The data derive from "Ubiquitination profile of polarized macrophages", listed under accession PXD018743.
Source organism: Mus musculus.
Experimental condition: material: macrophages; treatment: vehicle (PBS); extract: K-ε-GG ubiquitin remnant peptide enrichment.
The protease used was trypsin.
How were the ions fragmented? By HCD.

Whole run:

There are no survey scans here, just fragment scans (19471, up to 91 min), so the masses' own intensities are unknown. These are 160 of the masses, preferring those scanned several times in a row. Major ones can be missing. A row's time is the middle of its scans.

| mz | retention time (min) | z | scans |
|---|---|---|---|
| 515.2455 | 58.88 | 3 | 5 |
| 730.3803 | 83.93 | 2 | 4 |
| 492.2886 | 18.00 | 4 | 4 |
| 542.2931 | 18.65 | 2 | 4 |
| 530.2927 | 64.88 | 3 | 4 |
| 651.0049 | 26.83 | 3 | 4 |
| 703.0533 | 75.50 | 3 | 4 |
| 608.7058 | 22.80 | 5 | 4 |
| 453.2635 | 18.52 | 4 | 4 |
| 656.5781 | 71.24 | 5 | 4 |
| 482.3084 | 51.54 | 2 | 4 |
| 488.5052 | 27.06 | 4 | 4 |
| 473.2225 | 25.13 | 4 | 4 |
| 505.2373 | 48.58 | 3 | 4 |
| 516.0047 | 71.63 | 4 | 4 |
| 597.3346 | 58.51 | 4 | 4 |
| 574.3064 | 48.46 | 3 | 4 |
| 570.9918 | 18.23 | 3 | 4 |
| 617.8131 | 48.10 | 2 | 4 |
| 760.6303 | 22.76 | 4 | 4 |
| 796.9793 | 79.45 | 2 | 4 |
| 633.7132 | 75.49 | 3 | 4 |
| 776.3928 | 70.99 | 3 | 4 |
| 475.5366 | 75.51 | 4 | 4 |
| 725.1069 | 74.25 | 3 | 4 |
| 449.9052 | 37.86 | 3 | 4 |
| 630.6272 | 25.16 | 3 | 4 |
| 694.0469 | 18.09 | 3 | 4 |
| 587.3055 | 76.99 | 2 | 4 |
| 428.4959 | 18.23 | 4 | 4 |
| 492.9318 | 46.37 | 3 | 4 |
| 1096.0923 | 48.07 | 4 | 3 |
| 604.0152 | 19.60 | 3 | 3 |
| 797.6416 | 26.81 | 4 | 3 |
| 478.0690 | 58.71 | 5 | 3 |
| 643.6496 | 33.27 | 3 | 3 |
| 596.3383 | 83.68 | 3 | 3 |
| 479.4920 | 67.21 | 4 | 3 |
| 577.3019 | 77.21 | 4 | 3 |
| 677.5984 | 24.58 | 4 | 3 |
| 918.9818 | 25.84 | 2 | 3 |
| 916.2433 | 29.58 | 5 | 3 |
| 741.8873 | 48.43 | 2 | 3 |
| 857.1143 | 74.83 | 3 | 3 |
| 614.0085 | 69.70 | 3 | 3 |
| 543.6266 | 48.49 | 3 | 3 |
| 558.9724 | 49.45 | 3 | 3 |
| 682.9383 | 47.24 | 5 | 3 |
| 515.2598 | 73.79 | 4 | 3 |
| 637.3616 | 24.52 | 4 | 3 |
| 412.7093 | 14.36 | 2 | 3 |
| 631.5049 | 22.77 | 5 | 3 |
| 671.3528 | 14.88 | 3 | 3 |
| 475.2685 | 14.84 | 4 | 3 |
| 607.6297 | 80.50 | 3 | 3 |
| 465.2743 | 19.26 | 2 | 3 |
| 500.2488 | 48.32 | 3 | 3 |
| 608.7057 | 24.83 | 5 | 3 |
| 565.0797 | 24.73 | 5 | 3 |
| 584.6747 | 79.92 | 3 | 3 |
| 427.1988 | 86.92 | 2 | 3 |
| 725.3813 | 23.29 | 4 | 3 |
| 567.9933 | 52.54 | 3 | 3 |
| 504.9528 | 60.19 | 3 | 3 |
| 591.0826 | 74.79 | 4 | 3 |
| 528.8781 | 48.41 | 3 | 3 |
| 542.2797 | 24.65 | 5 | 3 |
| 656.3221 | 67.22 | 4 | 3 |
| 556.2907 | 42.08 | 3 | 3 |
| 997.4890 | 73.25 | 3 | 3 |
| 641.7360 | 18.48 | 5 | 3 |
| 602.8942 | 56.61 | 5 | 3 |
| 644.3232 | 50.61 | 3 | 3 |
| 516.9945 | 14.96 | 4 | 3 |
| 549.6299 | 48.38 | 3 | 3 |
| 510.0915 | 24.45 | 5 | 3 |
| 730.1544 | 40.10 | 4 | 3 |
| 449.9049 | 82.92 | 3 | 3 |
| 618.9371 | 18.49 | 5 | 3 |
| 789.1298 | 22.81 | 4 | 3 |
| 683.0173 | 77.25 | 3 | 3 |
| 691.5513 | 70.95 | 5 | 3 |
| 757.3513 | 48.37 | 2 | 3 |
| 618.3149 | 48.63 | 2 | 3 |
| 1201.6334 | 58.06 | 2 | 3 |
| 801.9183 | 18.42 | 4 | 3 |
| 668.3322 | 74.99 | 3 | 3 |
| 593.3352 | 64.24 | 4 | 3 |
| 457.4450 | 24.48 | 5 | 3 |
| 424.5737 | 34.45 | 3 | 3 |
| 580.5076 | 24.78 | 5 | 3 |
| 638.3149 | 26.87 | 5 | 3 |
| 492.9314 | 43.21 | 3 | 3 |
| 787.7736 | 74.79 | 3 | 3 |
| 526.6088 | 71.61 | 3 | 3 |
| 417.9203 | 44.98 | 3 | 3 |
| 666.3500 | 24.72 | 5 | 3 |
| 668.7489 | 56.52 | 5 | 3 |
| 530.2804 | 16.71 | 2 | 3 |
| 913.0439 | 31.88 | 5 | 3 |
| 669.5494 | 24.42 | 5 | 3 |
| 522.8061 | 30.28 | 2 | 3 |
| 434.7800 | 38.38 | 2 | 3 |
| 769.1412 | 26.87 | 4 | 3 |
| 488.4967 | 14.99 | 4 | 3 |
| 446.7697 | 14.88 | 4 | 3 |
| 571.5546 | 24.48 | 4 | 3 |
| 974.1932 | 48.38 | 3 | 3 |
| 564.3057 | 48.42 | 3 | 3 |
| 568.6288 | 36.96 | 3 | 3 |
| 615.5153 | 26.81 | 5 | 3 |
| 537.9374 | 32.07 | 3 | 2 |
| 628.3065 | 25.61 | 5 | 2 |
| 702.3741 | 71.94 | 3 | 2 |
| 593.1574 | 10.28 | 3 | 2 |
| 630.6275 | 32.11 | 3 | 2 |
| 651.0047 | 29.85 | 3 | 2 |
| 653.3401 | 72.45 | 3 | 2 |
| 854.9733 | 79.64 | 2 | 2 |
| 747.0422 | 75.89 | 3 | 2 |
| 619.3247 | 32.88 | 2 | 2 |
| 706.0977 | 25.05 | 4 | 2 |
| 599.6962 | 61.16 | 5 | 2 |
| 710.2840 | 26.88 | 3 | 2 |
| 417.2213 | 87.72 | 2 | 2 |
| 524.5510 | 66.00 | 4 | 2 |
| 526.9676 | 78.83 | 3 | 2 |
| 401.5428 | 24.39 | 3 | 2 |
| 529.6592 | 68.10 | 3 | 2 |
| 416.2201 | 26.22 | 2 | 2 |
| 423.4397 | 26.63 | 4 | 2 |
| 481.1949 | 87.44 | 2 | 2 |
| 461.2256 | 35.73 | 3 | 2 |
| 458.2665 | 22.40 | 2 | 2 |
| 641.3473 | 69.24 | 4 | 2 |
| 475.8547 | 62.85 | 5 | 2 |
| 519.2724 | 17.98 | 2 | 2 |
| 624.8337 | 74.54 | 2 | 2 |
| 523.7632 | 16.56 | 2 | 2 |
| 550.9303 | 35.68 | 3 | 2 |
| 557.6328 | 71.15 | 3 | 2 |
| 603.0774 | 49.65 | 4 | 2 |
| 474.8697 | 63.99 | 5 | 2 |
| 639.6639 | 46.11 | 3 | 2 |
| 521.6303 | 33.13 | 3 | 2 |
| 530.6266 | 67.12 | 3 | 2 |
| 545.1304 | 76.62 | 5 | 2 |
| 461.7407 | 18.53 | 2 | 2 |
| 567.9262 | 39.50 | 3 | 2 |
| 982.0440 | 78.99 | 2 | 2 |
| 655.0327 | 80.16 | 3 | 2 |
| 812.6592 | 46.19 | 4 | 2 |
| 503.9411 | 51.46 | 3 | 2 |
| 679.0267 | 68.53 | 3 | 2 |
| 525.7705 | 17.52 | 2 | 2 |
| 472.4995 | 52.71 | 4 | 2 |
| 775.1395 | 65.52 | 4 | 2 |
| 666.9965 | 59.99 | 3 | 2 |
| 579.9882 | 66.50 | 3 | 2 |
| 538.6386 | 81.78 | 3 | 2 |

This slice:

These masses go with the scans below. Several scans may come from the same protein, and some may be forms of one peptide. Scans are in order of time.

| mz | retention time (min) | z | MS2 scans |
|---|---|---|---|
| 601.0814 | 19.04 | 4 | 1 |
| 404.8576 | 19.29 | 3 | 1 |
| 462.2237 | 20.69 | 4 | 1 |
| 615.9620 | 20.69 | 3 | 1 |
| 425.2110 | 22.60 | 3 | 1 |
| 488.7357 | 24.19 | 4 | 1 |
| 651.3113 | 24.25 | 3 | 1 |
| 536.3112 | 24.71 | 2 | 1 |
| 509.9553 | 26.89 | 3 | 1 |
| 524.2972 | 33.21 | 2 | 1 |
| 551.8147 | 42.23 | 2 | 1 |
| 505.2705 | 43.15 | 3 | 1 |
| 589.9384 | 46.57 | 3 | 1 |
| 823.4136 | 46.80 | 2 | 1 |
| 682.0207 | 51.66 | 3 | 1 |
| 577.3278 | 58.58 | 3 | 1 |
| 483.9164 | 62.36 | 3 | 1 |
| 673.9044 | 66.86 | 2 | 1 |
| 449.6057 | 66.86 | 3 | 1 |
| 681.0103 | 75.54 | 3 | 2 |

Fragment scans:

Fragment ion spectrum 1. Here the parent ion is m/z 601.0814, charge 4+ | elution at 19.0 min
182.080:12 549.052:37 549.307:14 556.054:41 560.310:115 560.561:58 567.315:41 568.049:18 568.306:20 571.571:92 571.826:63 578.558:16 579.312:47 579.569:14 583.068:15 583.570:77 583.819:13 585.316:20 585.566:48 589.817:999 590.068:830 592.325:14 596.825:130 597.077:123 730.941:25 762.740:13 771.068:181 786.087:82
Ion assignments: none
Interpretation: not identified

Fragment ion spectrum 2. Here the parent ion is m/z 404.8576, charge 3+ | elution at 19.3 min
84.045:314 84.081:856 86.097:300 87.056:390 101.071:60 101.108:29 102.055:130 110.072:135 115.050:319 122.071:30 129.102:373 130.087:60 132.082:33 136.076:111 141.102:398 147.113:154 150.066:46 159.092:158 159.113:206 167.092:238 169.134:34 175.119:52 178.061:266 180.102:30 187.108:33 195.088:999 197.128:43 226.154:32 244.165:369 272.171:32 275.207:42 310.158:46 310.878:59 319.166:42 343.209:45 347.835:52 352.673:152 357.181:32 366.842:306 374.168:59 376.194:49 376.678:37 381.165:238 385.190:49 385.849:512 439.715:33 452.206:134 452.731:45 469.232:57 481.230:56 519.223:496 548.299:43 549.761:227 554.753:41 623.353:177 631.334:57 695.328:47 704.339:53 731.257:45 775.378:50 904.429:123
Ion assignments: 195.088 -> b2; 84.081 -> imm. K-NH3; 385.849 -> y8+++; 519.223 -> y4; 129.102 -> y1-H2O; 244.165 -> y2; 167.092 -> a2; 381.165 -> b3; 159.092 -> imm. W; 147.113 -> y1; 110.072 -> imm. H; 452.206 -> b4; 130.087 -> y1-NH3; 226.154 -> y2-H2O; 101.108 -> imm. K
Interpretation: GHWAK(+114.04)DC(+57.02)PK (prob. 99%)
From: Gag-Pol polyprotein (gag-pro-pol, G4V4Z1)

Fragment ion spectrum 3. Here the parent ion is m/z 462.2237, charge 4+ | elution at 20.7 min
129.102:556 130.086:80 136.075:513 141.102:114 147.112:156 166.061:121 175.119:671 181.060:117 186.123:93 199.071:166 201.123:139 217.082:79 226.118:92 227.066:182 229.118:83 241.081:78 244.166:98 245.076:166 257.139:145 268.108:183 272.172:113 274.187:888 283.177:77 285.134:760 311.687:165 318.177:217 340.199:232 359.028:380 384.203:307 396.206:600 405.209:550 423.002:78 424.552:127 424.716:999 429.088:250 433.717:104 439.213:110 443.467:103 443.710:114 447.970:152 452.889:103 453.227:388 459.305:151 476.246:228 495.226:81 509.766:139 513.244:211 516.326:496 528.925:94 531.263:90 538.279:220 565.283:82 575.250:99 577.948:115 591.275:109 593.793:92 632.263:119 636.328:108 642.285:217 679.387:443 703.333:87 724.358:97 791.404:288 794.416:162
Ion assignments: 285.134 -> b2; 129.102 -> y1-H2O; 405.209 -> y4; 384.203 -> b3; 476.246 -> y5; 538.279 -> y10++; 318.177 -> y3; 642.285 -> b5; 513.244 -> b4; 147.112 -> y1; 257.139 -> a2; 509.766 -> y9++; 591.275 -> y6; 593.793 -> y11-H2O++; 130.086 -> y1-NH3
Interpretation: FHVEEEGK(+114.04)GKDASGNK (prob. 60%) or FHVEEEGKGK(+114.04)DASGNK (prob. 40%)
The fragments leave the site open.
From: Phosphoglycerate kinase 1 (Pgk1, P09411)

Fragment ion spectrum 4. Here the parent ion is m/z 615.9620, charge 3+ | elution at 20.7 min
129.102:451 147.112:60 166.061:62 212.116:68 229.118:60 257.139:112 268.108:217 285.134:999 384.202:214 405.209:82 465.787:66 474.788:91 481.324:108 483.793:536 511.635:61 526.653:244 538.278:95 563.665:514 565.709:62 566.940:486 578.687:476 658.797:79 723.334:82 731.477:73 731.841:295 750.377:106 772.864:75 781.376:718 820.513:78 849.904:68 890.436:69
Ion assignments: 285.134 -> b2; 781.376 -> y14++; 566.940 -> y15+++; 129.102 -> y1-H2O; 731.841 -> y13++; 384.202 -> b3; 257.139 -> a2; 538.278 -> y10++; 723.334 -> y13-NH3++; 405.209 -> y4; 772.864 -> y14-NH3++; 890.436 -> y8; 849.904 -> y15++; 229.118 -> int. VE; 147.112 -> y1
Interpretation: FHVEEEGKGK(+114.04)DASGNK (prob. 70%) or FHVEEEGK(+114.04)GKDASGNK (prob. 20%)
The fragments leave the site open.
From: Phosphoglycerate kinase 1 (Pgk1, P09411)

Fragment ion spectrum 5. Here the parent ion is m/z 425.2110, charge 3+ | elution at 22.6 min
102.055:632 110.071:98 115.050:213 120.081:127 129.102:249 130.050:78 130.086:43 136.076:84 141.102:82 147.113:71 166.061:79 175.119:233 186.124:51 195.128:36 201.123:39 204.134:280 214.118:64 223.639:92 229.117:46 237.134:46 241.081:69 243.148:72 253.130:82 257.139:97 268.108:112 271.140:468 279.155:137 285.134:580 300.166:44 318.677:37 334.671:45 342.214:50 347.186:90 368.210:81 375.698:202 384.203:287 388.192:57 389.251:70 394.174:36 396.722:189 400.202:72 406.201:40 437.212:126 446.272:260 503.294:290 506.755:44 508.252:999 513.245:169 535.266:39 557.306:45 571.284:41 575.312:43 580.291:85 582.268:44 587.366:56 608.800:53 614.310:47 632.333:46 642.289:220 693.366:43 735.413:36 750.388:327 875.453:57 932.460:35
Ion assignments: 102.055 -> imm. E; 285.134 -> b2; 503.294 -> y4; 384.203 -> b3; 204.134 -> y2; 446.272 -> y3; 129.102 -> y1-H2O; 642.289 -> b5; 513.245 -> b4; 120.081 -> imm. F; 110.071 -> imm. H; 257.139 -> a2; 223.639 -> y3++; 147.113 -> y1; 186.124 -> y2-H2O; 632.333 -> y5; 130.086 -> y1-NH3
Interpretation: FHVEEEGK(+114.04)GK (prob. 99%)
From: Phosphoglycerate kinase 1 (Pgk1, P09411) (or a close relative)

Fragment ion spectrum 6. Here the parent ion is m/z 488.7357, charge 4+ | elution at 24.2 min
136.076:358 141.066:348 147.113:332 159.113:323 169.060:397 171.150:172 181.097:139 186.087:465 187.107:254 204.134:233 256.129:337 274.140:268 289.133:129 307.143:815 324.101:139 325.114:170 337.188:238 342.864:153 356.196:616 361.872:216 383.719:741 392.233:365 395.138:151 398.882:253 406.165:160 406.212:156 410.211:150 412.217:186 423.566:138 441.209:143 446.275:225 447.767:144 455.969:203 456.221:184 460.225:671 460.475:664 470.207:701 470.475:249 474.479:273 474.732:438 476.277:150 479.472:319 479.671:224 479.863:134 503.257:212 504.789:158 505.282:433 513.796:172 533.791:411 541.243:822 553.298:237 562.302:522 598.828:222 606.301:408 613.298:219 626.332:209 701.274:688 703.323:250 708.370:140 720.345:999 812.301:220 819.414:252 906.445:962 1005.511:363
Ion assignments: 541.243 -> y4; 307.143 -> y2; 383.719 -> b6++; 470.207 -> y3; 701.274 -> y5; 562.302 -> b8++; 136.076 -> imm. Y; 147.113 -> y1; 553.298 -> b8-H2O++; 812.301 -> y6-NH3; 626.332 -> b9++; 504.789 -> b7++; 395.138 -> int. C(+57.02)AY; 289.133 -> y2-H2O
Interpretation: RRPQLDK(+114.04)DQC(+57.02)AYC(+57.02)K (prob. 99%)
From: Gag-Pol polyprotein (gag-pro-pol, G4V4Z1)

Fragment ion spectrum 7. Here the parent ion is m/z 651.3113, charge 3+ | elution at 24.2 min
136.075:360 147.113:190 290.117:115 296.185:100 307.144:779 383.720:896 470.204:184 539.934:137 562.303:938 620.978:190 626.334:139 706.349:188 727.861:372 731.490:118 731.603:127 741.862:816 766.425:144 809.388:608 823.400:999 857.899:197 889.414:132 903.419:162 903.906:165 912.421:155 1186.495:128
The same neutral mass as scan 6, at another charge and at about the same time. The peaks in common include scan 6's b6++, b8++, b9++, y1, y2 and y3.
Ion assignments: 823.400 -> b12++; 562.303 -> b8++; 383.720 -> b6++; 741.862 -> b11++; 307.144 -> y2; 136.075 -> imm. Y; 147.113 -> y1; 706.349 -> b10++; 470.204 -> y3; 903.419 -> b13++; 766.425 -> b6; 626.334 -> b9++; 889.414 -> y13-H2O++; 1186.495 -> y8; 290.117 -> y2-NH3; 296.185 -> b2-NH3
Interpretation: RRPQLDK(+114.04)DQC(+57.02)AYC(+57.02)K (prob. 99%)
From: Gag-Pol polyprotein (gag-pro-pol, G4V4Z1)

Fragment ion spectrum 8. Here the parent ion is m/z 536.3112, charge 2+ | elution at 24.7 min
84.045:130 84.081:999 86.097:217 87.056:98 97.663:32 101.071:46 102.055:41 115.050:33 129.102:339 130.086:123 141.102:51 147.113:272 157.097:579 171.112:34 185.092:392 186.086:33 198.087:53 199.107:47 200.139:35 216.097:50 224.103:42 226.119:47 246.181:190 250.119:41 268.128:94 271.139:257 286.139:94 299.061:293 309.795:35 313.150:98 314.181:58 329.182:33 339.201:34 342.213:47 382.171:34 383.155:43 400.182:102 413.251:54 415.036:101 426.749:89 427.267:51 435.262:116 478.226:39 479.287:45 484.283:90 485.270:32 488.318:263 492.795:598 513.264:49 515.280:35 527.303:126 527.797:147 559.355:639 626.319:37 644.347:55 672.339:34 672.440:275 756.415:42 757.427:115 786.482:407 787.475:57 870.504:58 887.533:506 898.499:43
Ion assignments: 84.081 -> imm. K-NH3; 559.355 -> y4; 492.795 -> y8++; 157.097 -> a2; 887.533 -> y7; 786.482 -> y6; 185.092 -> b2; 129.102 -> y1-H2O; 672.440 -> y5; 147.113 -> y1; 488.318 -> y3; 86.097 -> imm. L/I; 246.181 -> y2; 527.797 -> p-NH3++; 527.303 -> p-H2O++; 130.086 -> y1-NH3; 435.262 -> y7-H2O++; 400.182 -> b4; 313.150 -> int. PTN; 87.056 -> imm. N; 268.128 -> b3-H2O; 286.139 -> b3; 484.283 -> y8-NH3++; 314.181 -> int. AK(+114.04); 870.504 -> y7-NH3; 413.251 -> int. AK(+114.04)V; 198.087 -> int. TN-H2O; 427.267 -> int. LAK(+114.04); 216.097 -> int. TN; 513.264 -> b5; 342.213 -> int. K(+114.04)V; 199.107 -> int. PT; 383.155 -> b4-NH3; 382.171 -> b4-H2O; 171.112 -> int. PT-CO; 329.182 -> int. TNL; 485.270 -> a5
Interpretation: SPTNLAK(+114.04)VK (prob. 99%)
From: Gag-Pol polyprotein (gag-pro-pol, G4V4Z1)

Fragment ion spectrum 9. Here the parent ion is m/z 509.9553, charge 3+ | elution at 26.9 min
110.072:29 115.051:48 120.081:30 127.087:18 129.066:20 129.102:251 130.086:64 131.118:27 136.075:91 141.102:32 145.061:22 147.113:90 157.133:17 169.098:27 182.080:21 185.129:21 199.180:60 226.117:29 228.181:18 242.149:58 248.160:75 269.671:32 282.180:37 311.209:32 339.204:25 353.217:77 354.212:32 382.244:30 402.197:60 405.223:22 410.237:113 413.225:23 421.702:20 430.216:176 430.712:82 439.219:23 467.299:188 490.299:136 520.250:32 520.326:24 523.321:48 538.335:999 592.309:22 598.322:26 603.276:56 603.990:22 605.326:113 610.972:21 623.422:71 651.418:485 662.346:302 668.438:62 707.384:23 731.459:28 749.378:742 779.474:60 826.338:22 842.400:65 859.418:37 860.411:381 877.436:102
Ion assignments: 538.335 -> b6; 749.378 -> y6; 651.418 -> b7; 860.411 -> y7-NH3; 662.346 -> y5; 129.102 -> y1-H2O; 467.299 -> b5; 430.216 -> y7-H2O++; 490.299 -> y3; 605.326 -> y4; 877.436 -> y7; 147.113 -> y1; 430.712 -> y7-NH3++; 353.217 -> int. PALA; 248.160 -> y2; 623.422 -> a7; 130.086 -> y1-NH3; 779.474 -> b8; 242.149 -> int. IQ; 282.180 -> int. PAL; 859.418 -> y7-H2O; 269.671 -> b6++; 354.212 -> b4; 226.117 -> int. GPA; 169.098 -> b2-NH3; 339.204 -> int. GPAL; 520.326 -> b6-H2O; 439.219 -> y7++; 145.061 -> int. SG; 185.129 -> int. AL; 157.133 -> int. AL-CO
Interpretation: KGPALAIQSGDK(+114.04)TK (prob. 99%)
From: RNA-binding protein 14 (Rbm14, Q8C2Q3)

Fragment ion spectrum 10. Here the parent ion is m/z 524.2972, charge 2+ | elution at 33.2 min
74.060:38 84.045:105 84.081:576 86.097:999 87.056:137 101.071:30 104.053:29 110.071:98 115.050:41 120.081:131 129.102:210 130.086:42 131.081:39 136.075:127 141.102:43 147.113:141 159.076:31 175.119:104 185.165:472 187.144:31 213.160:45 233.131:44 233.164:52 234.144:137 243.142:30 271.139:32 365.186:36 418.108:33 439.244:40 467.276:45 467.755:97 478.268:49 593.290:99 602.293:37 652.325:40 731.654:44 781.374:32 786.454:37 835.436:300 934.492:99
Ion assignments: 86.097 -> imm. L/I; 84.081 -> imm. K-NH3; 185.165 -> a2; 835.436 -> y6; 129.102 -> y1-H2O; 147.113 -> y1; 234.144 -> y2; 934.492 -> y7; 593.290 -> y5; 467.755 -> y7++; 478.268 -> y4; 213.160 -> b2; 130.086 -> y1-NH3; 602.293 -> int. K(+114.04)DLM; 365.186 -> y3; 104.053 -> imm. M
Interpretation: IVK(+114.04)DLMSK (prob. 99%)
From: Phosphoglycerate kinase 1 (Pgk1, P09411)

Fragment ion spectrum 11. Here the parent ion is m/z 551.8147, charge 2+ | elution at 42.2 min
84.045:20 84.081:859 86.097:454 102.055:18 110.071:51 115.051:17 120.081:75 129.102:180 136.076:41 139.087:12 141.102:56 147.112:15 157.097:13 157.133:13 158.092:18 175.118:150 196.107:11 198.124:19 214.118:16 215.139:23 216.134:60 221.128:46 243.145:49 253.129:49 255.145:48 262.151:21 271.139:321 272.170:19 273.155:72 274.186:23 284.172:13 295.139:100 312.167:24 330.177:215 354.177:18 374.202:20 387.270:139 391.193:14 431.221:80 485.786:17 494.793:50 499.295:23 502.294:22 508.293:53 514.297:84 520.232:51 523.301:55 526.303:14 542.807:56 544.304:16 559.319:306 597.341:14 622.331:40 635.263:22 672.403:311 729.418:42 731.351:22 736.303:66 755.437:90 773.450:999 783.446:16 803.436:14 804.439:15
Ion assignments: 773.450 -> y7; 86.097 -> imm. L/I; 672.403 -> y6; 559.319 -> y5; 330.177 -> b2; 175.118 -> y1; 387.270 -> y3; 755.437 -> y7-H2O; 514.297 -> int. K(+114.04)TLG; 431.221 -> b3; 542.807 -> p-H2O++; 508.293 -> y8++; 312.167 -> b2-H2O; 215.139 -> int. TL; 274.186 -> y2; 499.295 -> y8-H2O++; 502.294 -> y4; 158.092 -> y1-NH3; 544.304 -> b4; 526.303 -> b4-H2O
Interpretation: SK(+114.04)TLGDLVR (prob. 99%)
From: Gag-Pol polyprotein (gag-pro-pol, G4V4Z1)

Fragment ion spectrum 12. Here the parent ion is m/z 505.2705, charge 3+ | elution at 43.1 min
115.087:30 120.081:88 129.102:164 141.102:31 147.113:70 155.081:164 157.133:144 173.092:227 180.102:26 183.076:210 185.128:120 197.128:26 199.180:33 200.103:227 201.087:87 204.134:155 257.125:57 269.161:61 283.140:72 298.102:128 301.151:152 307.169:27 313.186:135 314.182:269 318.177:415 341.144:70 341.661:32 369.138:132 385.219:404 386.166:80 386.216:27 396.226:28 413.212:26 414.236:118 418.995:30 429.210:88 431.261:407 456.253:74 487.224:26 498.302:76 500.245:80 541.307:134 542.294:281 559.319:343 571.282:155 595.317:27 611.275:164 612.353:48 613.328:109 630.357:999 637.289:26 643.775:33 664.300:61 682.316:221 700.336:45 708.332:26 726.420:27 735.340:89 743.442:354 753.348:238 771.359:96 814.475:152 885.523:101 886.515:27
Ion assignments: 630.357 -> y6; 318.177 -> y3; 431.261 -> y4; 385.219 -> int. AK(+114.04)A; 743.442 -> y7; 559.319 -> y5; 542.294 -> y5-NH3; 314.182 -> int. AK(+114.04); 753.348 -> b7-H2O; 173.092 -> a2; 200.103 -> int. AQ; 682.316 -> b6-H2O; 183.076 -> b2-H2O; 611.275 -> b5-H2O; 129.102 -> y1-H2O; 204.134 -> y2; 301.151 -> y3-NH3; 814.475 -> y8; 157.133 -> int. AI-CO; 313.186 -> int. IAQ; 369.138 -> b4-H2O; 298.102 -> b3-H2O; 185.128 -> int. AI; 414.236 -> y4-NH3; 613.328 -> y6-NH3; 885.523 -> y9; 771.359 -> b7; 429.210 -> int. DAK(+114.04); 201.087 -> b2; 500.245 -> int. ADAK(+114.04); 498.302 -> int. K(+114.04)AAI; 456.253 -> int. AK(+114.04)AA; 147.113 -> y1; 341.661 -> b6-H2O++; 307.169 -> y6-NH3++; 726.420 -> y7-NH3; 413.212 -> int. QLNG
Interpretation: EADAK(+114.04)AAIAQLNGK (prob. 99%)
From: RNA-binding protein 14 (Rbm14, Q8C2Q3)

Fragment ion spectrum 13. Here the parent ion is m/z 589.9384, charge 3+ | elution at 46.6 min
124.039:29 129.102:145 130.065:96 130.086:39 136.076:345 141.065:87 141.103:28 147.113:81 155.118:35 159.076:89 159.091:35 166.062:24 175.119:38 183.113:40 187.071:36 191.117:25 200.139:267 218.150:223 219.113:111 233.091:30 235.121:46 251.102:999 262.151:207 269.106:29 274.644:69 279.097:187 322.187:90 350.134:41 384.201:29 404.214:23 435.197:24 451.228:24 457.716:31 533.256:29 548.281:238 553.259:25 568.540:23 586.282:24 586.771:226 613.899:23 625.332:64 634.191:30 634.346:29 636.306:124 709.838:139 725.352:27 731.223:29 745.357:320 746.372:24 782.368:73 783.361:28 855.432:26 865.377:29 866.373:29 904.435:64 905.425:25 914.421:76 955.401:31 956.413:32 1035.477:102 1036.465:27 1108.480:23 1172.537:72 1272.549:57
Ion assignments: 251.102 -> a2; 136.076 -> imm. Y; 745.357 -> y12++; 200.139 -> y2-H2O; 586.771 -> y9++; 218.150 -> y2; 279.097 -> b2; 129.102 -> y1-H2O; 709.838 -> y11++; 636.306 -> y10++; 219.113 -> int. AF; 1035.477 -> y8; 159.076 -> int. AD-CO; 147.113 -> y1; 1172.537 -> y9; 904.435 -> y7; 350.134 -> b3; 130.086 -> y1-NH3; 187.071 -> int. AD; 384.201 -> int. FVH; 533.256 -> y5; 269.106 -> int. HM; 191.117 -> int. AF-CO; 404.214 -> y4
Interpretation: DYAFVHMEK(+114.04)EADAK (prob. 99%)
From: RNA-binding protein 14 (Rbm14, Q8C2Q3)

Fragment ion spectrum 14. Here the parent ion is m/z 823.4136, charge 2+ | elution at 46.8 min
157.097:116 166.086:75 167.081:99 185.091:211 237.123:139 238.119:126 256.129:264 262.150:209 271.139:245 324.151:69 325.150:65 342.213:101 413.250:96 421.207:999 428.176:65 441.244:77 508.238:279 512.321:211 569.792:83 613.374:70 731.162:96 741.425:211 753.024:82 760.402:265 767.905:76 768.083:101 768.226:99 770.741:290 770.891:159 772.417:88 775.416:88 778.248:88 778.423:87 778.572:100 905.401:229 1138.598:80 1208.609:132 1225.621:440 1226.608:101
Ion assignments: 421.207 -> y4; 1225.621 -> b11; 508.238 -> y5; 256.129 -> int. PSA; 905.401 -> y9; 512.321 -> b4; 185.091 -> int. SP; 741.425 -> b6; 237.123 -> y2; 1208.609 -> b11-NH3; 238.119 -> int. PSA-H2O; 157.097 -> int. SP-CO; 342.213 -> b2; 167.081 -> int. SP-H2O; 413.250 -> int. K(+114.04)GI; 569.792 -> b10++; 1138.598 -> b10; 166.086 -> y1; 613.374 -> b5; 324.151 -> y3; 428.176 -> int. PNES
Interpretation: VK(+114.04)GITQGPNESPSAF (prob. 99%)
From: Gag-Pol polyprotein (gag-pro-pol, G4V4Z1)

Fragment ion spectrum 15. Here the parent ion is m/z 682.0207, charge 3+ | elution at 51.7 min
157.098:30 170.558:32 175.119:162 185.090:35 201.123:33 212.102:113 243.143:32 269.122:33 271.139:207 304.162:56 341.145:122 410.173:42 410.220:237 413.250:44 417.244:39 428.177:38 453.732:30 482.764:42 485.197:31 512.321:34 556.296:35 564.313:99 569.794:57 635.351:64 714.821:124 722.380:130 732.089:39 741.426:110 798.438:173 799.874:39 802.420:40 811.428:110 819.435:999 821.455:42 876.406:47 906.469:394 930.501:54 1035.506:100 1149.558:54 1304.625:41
Against scan 14, this peptide measures about 398.23 Da heavier. Shared peaks include scan 14's b4, b6 and b10++. Moved by the same mass: scan 14's y1 to 564.313 (y4 here), y2 to 635.351 (y5 here), y3 to 722.380 (y6 here), y4 to 819.435 (y7 here), y5 to 906.469 (y8 here).
Ion assignments: 819.435 -> y7; 906.469 -> y8; 410.220 -> y7++; 798.438 -> b7; 175.119 -> y1; 722.380 -> y6; 341.145 -> int. PNE; 212.102 -> int. PN; 741.426 -> b6; 1035.506 -> y9; 564.313 -> y4; 635.351 -> y5; 569.794 -> b10++; 304.162 -> y2; 1149.558 -> y10; 413.250 -> int. K(+114.04)GI; 802.420 -> y7-NH3; 417.244 -> y3; 428.177 -> int. PNES; 185.090 -> int. SP; 512.321 -> b4; 269.122 -> int. GPN; 453.732 -> y8++; 157.098 -> int. SP-CO
Interpretation: VK(+114.04)GITQGPNESPSAFLER (prob. 99%)
From: Gag-Pol polyprotein (gag-pro-pol, G4V4Z1)

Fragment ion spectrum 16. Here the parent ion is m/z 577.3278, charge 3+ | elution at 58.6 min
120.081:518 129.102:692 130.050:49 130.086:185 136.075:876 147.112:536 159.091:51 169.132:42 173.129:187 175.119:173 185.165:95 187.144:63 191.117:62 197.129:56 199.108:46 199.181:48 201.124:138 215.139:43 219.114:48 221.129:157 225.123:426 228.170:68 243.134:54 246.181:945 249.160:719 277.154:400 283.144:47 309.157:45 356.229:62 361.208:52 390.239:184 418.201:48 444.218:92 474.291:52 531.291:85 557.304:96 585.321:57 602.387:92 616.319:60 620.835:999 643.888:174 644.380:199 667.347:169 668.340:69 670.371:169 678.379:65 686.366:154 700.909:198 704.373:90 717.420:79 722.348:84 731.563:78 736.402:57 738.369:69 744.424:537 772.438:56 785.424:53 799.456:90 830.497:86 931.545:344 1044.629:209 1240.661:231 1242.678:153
Ion assignments: 246.181 -> y2; 129.102 -> y1-H2O; 744.424 -> y12++; 147.112 -> y1; 225.123 -> b2-H2O; 931.545 -> y8; 1044.629 -> y9; 700.909 -> y11++; 130.086 -> y1-NH3; 643.888 -> y10++; 557.304 -> int. LSNK(+114.04); 444.218 -> int. SNK(+114.04); 602.387 -> y5; 830.497 -> y7; 717.420 -> y6; 668.340 -> b5-H2O; 228.170 -> y2-H2O; 243.134 -> b2; 361.208 -> y3; 474.291 -> y4; 130.050 -> b1; 215.139 -> a2
Interpretation: (+42.01)-SLSNK(+114.04)LTLDKLDVK (prob. 99%)
From: Phosphoglycerate kinase 1 (Pgk1, P09411)

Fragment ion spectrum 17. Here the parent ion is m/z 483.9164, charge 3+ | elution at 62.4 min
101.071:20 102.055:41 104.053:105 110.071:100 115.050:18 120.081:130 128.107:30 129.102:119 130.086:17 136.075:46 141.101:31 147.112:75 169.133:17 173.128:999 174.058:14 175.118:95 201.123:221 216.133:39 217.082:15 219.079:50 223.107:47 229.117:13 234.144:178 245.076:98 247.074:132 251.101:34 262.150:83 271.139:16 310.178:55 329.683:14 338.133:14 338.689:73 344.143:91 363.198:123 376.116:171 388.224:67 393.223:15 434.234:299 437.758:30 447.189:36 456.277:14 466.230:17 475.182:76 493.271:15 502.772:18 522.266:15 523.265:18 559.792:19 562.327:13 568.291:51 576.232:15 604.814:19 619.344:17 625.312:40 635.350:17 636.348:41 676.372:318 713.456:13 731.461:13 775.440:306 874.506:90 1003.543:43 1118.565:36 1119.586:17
Ion assignments: 173.128 -> a2; 676.372 -> y5; 775.440 -> y6; 434.234 -> y4; 201.123 -> b2; 376.116 -> int. MDE; 247.074 -> int. MD; 363.198 -> y3; 104.053 -> imm. M; 245.076 -> int. DE; 175.118 -> y1; 344.143 -> int. DEV; 874.506 -> y7; 262.150 -> y2; 475.182 -> int. MDEV; 338.689 -> y5++; 388.224 -> y6++; 219.079 -> int. MD-CO; 1003.543 -> y8; 102.055 -> imm. E; 625.312 -> y10++; 447.189 -> b4; 437.758 -> y7++; 559.792 -> y9++; 217.082 -> int. DE-CO; 493.271 -> y8-H2O++; 576.232 -> b5; 329.683 -> y5-H2O++; 229.117 -> int. EV
Interpretation: SLMDEVVK(+114.04)ATSR (prob. 99%)
From: Phosphoglycerate kinase 1 (Pgk1, P09411)

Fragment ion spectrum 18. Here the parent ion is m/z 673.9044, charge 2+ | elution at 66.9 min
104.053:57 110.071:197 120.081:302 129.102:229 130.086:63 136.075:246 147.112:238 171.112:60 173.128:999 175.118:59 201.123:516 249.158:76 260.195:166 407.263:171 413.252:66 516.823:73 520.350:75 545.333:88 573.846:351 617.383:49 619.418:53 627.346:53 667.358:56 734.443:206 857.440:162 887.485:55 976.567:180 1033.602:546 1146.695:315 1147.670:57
Ion assignments: 173.128 -> a2; 1033.602 -> y8; 201.123 -> b2; 573.846 -> y9++; 1146.695 -> y9; 120.081 -> imm. F; 147.112 -> y1; 129.102 -> y1-H2O; 734.443 -> y6; 976.567 -> y7; 407.263 -> y3; 260.195 -> y2; 520.350 -> y4; 413.252 -> int. LGK(+114.04); 130.086 -> y1-NH3; 171.112 -> int. LG; 619.418 -> y5
Interpretation: SLLGK(+114.04)DVLFLK (prob. 99%)
From: Phosphoglycerate kinase 1 (Pgk1, P09411)

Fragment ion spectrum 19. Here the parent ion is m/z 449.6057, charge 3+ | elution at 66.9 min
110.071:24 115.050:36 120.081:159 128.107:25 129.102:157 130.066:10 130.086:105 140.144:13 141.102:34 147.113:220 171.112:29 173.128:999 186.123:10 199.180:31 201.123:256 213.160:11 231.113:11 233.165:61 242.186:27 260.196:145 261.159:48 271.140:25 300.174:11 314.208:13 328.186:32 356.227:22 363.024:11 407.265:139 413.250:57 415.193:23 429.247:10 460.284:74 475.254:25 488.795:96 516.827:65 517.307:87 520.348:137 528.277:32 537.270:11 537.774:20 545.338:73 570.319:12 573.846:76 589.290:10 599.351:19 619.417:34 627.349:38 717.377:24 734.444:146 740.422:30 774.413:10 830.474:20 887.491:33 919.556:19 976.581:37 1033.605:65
The same neutral mass as scan 18, at another charge and at about the same time. Shared peaks include scan 18's y2, y3, y4, y5, y6, y7, y8 and y9++.
Ion assignments: 173.128 -> a2; 201.123 -> b2; 147.113 -> y1; 120.081 -> imm. F; 129.102 -> y1-H2O; 734.444 -> y6; 260.196 -> y2; 407.265 -> y3; 520.348 -> y4; 130.086 -> y1-NH3; 488.795 -> y7++; 517.307 -> y8++; 573.846 -> y9++; 1033.605 -> y8; 233.165 -> int. LF-CO; 413.250 -> int. LGK(+114.04); 261.159 -> int. LF; 976.581 -> y7; 619.417 -> y5; 328.186 -> int. DVL; 528.277 -> int. LGK(+114.04)D; 171.112 -> int. LG; 242.186 -> y2-H2O; 475.254 -> int. DVLF; 415.193 -> int. GK(+114.04)D; 314.208 -> b3; 213.160 -> int. VL
Interpretation: SLLGK(+114.04)DVLFLK (prob. 99%)
From: Phosphoglycerate kinase 1 (Pgk1, P09411)

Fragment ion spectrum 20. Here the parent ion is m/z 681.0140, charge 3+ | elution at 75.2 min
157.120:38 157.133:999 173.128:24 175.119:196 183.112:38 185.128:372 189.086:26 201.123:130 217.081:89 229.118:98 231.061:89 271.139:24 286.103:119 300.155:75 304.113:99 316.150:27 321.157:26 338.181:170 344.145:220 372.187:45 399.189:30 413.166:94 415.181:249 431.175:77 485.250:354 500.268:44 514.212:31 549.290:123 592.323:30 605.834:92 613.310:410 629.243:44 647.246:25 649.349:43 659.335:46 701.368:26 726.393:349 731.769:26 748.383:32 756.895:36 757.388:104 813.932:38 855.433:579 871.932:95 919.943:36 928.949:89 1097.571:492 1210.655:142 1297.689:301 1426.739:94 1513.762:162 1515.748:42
Ion assignments: 157.133 -> a2; 855.433 -> y6; 1097.571 -> y7; 613.310 -> y4; 185.128 -> b2; 485.250 -> y3; 726.393 -> y5; 1297.689 -> y9; 415.181 -> b4; 344.145 -> int. LDD; 175.119 -> y1; 338.181 -> y2; 1513.762 -> y11; 1210.655 -> y8; 201.123 -> int. IS; 549.290 -> y7++; 286.103 -> int. SES-H2O; 757.388 -> y11++; 304.113 -> int. SES; 229.118 -> int. LD; 1426.739 -> y10; 605.834 -> y8++; 231.061 -> int. DD; 217.081 -> int. SE; 928.949 -> y14++; 431.175 -> int. DDIS; 300.155 -> b3; 372.187 -> int. K(+114.04)E; 649.349 -> y9++; 813.932 -> y12++; 183.112 -> int. IS-H2O; 919.943 -> y14-H2O++; 748.383 -> y11-H2O++; 316.150 -> int. DIS; 321.157 -> y2-NH3; 189.086 -> int. SE-CO; 173.128 -> int. IS-CO
Interpretation: ALDDISESIK(+114.04)ELQFYR (prob. 99%)
From: Oligoribonuclease, mitochondrial (Rexo2, Q9D8S4)

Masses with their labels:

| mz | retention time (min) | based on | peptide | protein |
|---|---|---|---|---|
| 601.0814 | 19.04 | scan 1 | unassigned | - |
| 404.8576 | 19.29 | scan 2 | GHWAK(+114.04)DC(+57.02)PK | gag-pro-pol |
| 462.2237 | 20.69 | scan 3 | FHVEEEGK(+114.04)GKDASGNK (site uncertain) | Pgk1 |
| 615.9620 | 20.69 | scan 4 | FHVEEEGKGK(+114.04)DASGNK (site uncertain) | Pgk1 |
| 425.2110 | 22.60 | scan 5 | FHVEEEGK(+114.04)GK | Pgk1 (or a close relative) |
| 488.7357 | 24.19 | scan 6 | RRPQLDK(+114.04)DQC(+57.02)AYC(+57.02)K | gag-pro-pol |
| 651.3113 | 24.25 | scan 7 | RRPQLDK(+114.04)DQC(+57.02)AYC(+57.02)K | gag-pro-pol |
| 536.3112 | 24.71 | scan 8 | SPTNLAK(+114.04)VK | gag-pro-pol |
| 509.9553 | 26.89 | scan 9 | KGPALAIQSGDK(+114.04)TK | Rbm14 |
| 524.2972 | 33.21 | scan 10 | IVK(+114.04)DLMSK | Pgk1 |
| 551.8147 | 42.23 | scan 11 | SK(+114.04)TLGDLVR | gag-pro-pol |
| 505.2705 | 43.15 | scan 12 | EADAK(+114.04)AAIAQLNGK | Rbm14 |
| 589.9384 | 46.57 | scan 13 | DYAFVHMEK(+114.04)EADAK | Rbm14 |
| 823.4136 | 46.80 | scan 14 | VK(+114.04)GITQGPNESPSAF | gag-pro-pol |
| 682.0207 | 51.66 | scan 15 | VK(+114.04)GITQGPNESPSAFLER | gag-pro-pol |
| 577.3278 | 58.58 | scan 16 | (+42.01)-SLSNK(+114.04)LTLDKLDVK | Pgk1 |
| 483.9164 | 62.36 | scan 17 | SLMDEVVK(+114.04)ATSR | Pgk1 |
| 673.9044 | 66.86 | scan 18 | SLLGK(+114.04)DVLFLK | Pgk1 |
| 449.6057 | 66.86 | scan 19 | SLLGK(+114.04)DVLFLK | Pgk1 |
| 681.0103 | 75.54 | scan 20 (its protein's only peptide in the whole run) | ALDDISESIK(+114.04)ELQFYR | Rexo2 (rests on one peptide) |

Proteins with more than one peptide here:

- Scans 2, 6, 7, 8, 11, 14 and 15: 6 peptides of Gag-Pol polyprotein (gag-pro-pol, G4V4Z1). These scans cover residues 345-369, 415-423, 493-506 and 509-517 of its 1737 residues.
- Scans 3, 4, 5, 10, 16, 17, 18 and 19: 6 peptides of Phosphoglycerate kinase 1 (Pgk1, P09411). These scans cover residues 2-15, 87-97, 124-139, 265-272 and 354-365 of its 417 residues. 1 of the peptides could also come from a close relative.
- Scans 9, 12 and 13: 3 peptides of RNA-binding protein 14 (Rbm14, Q8C2Q3). These scans cover residues 113-135 and 153-166 of its 669 residues.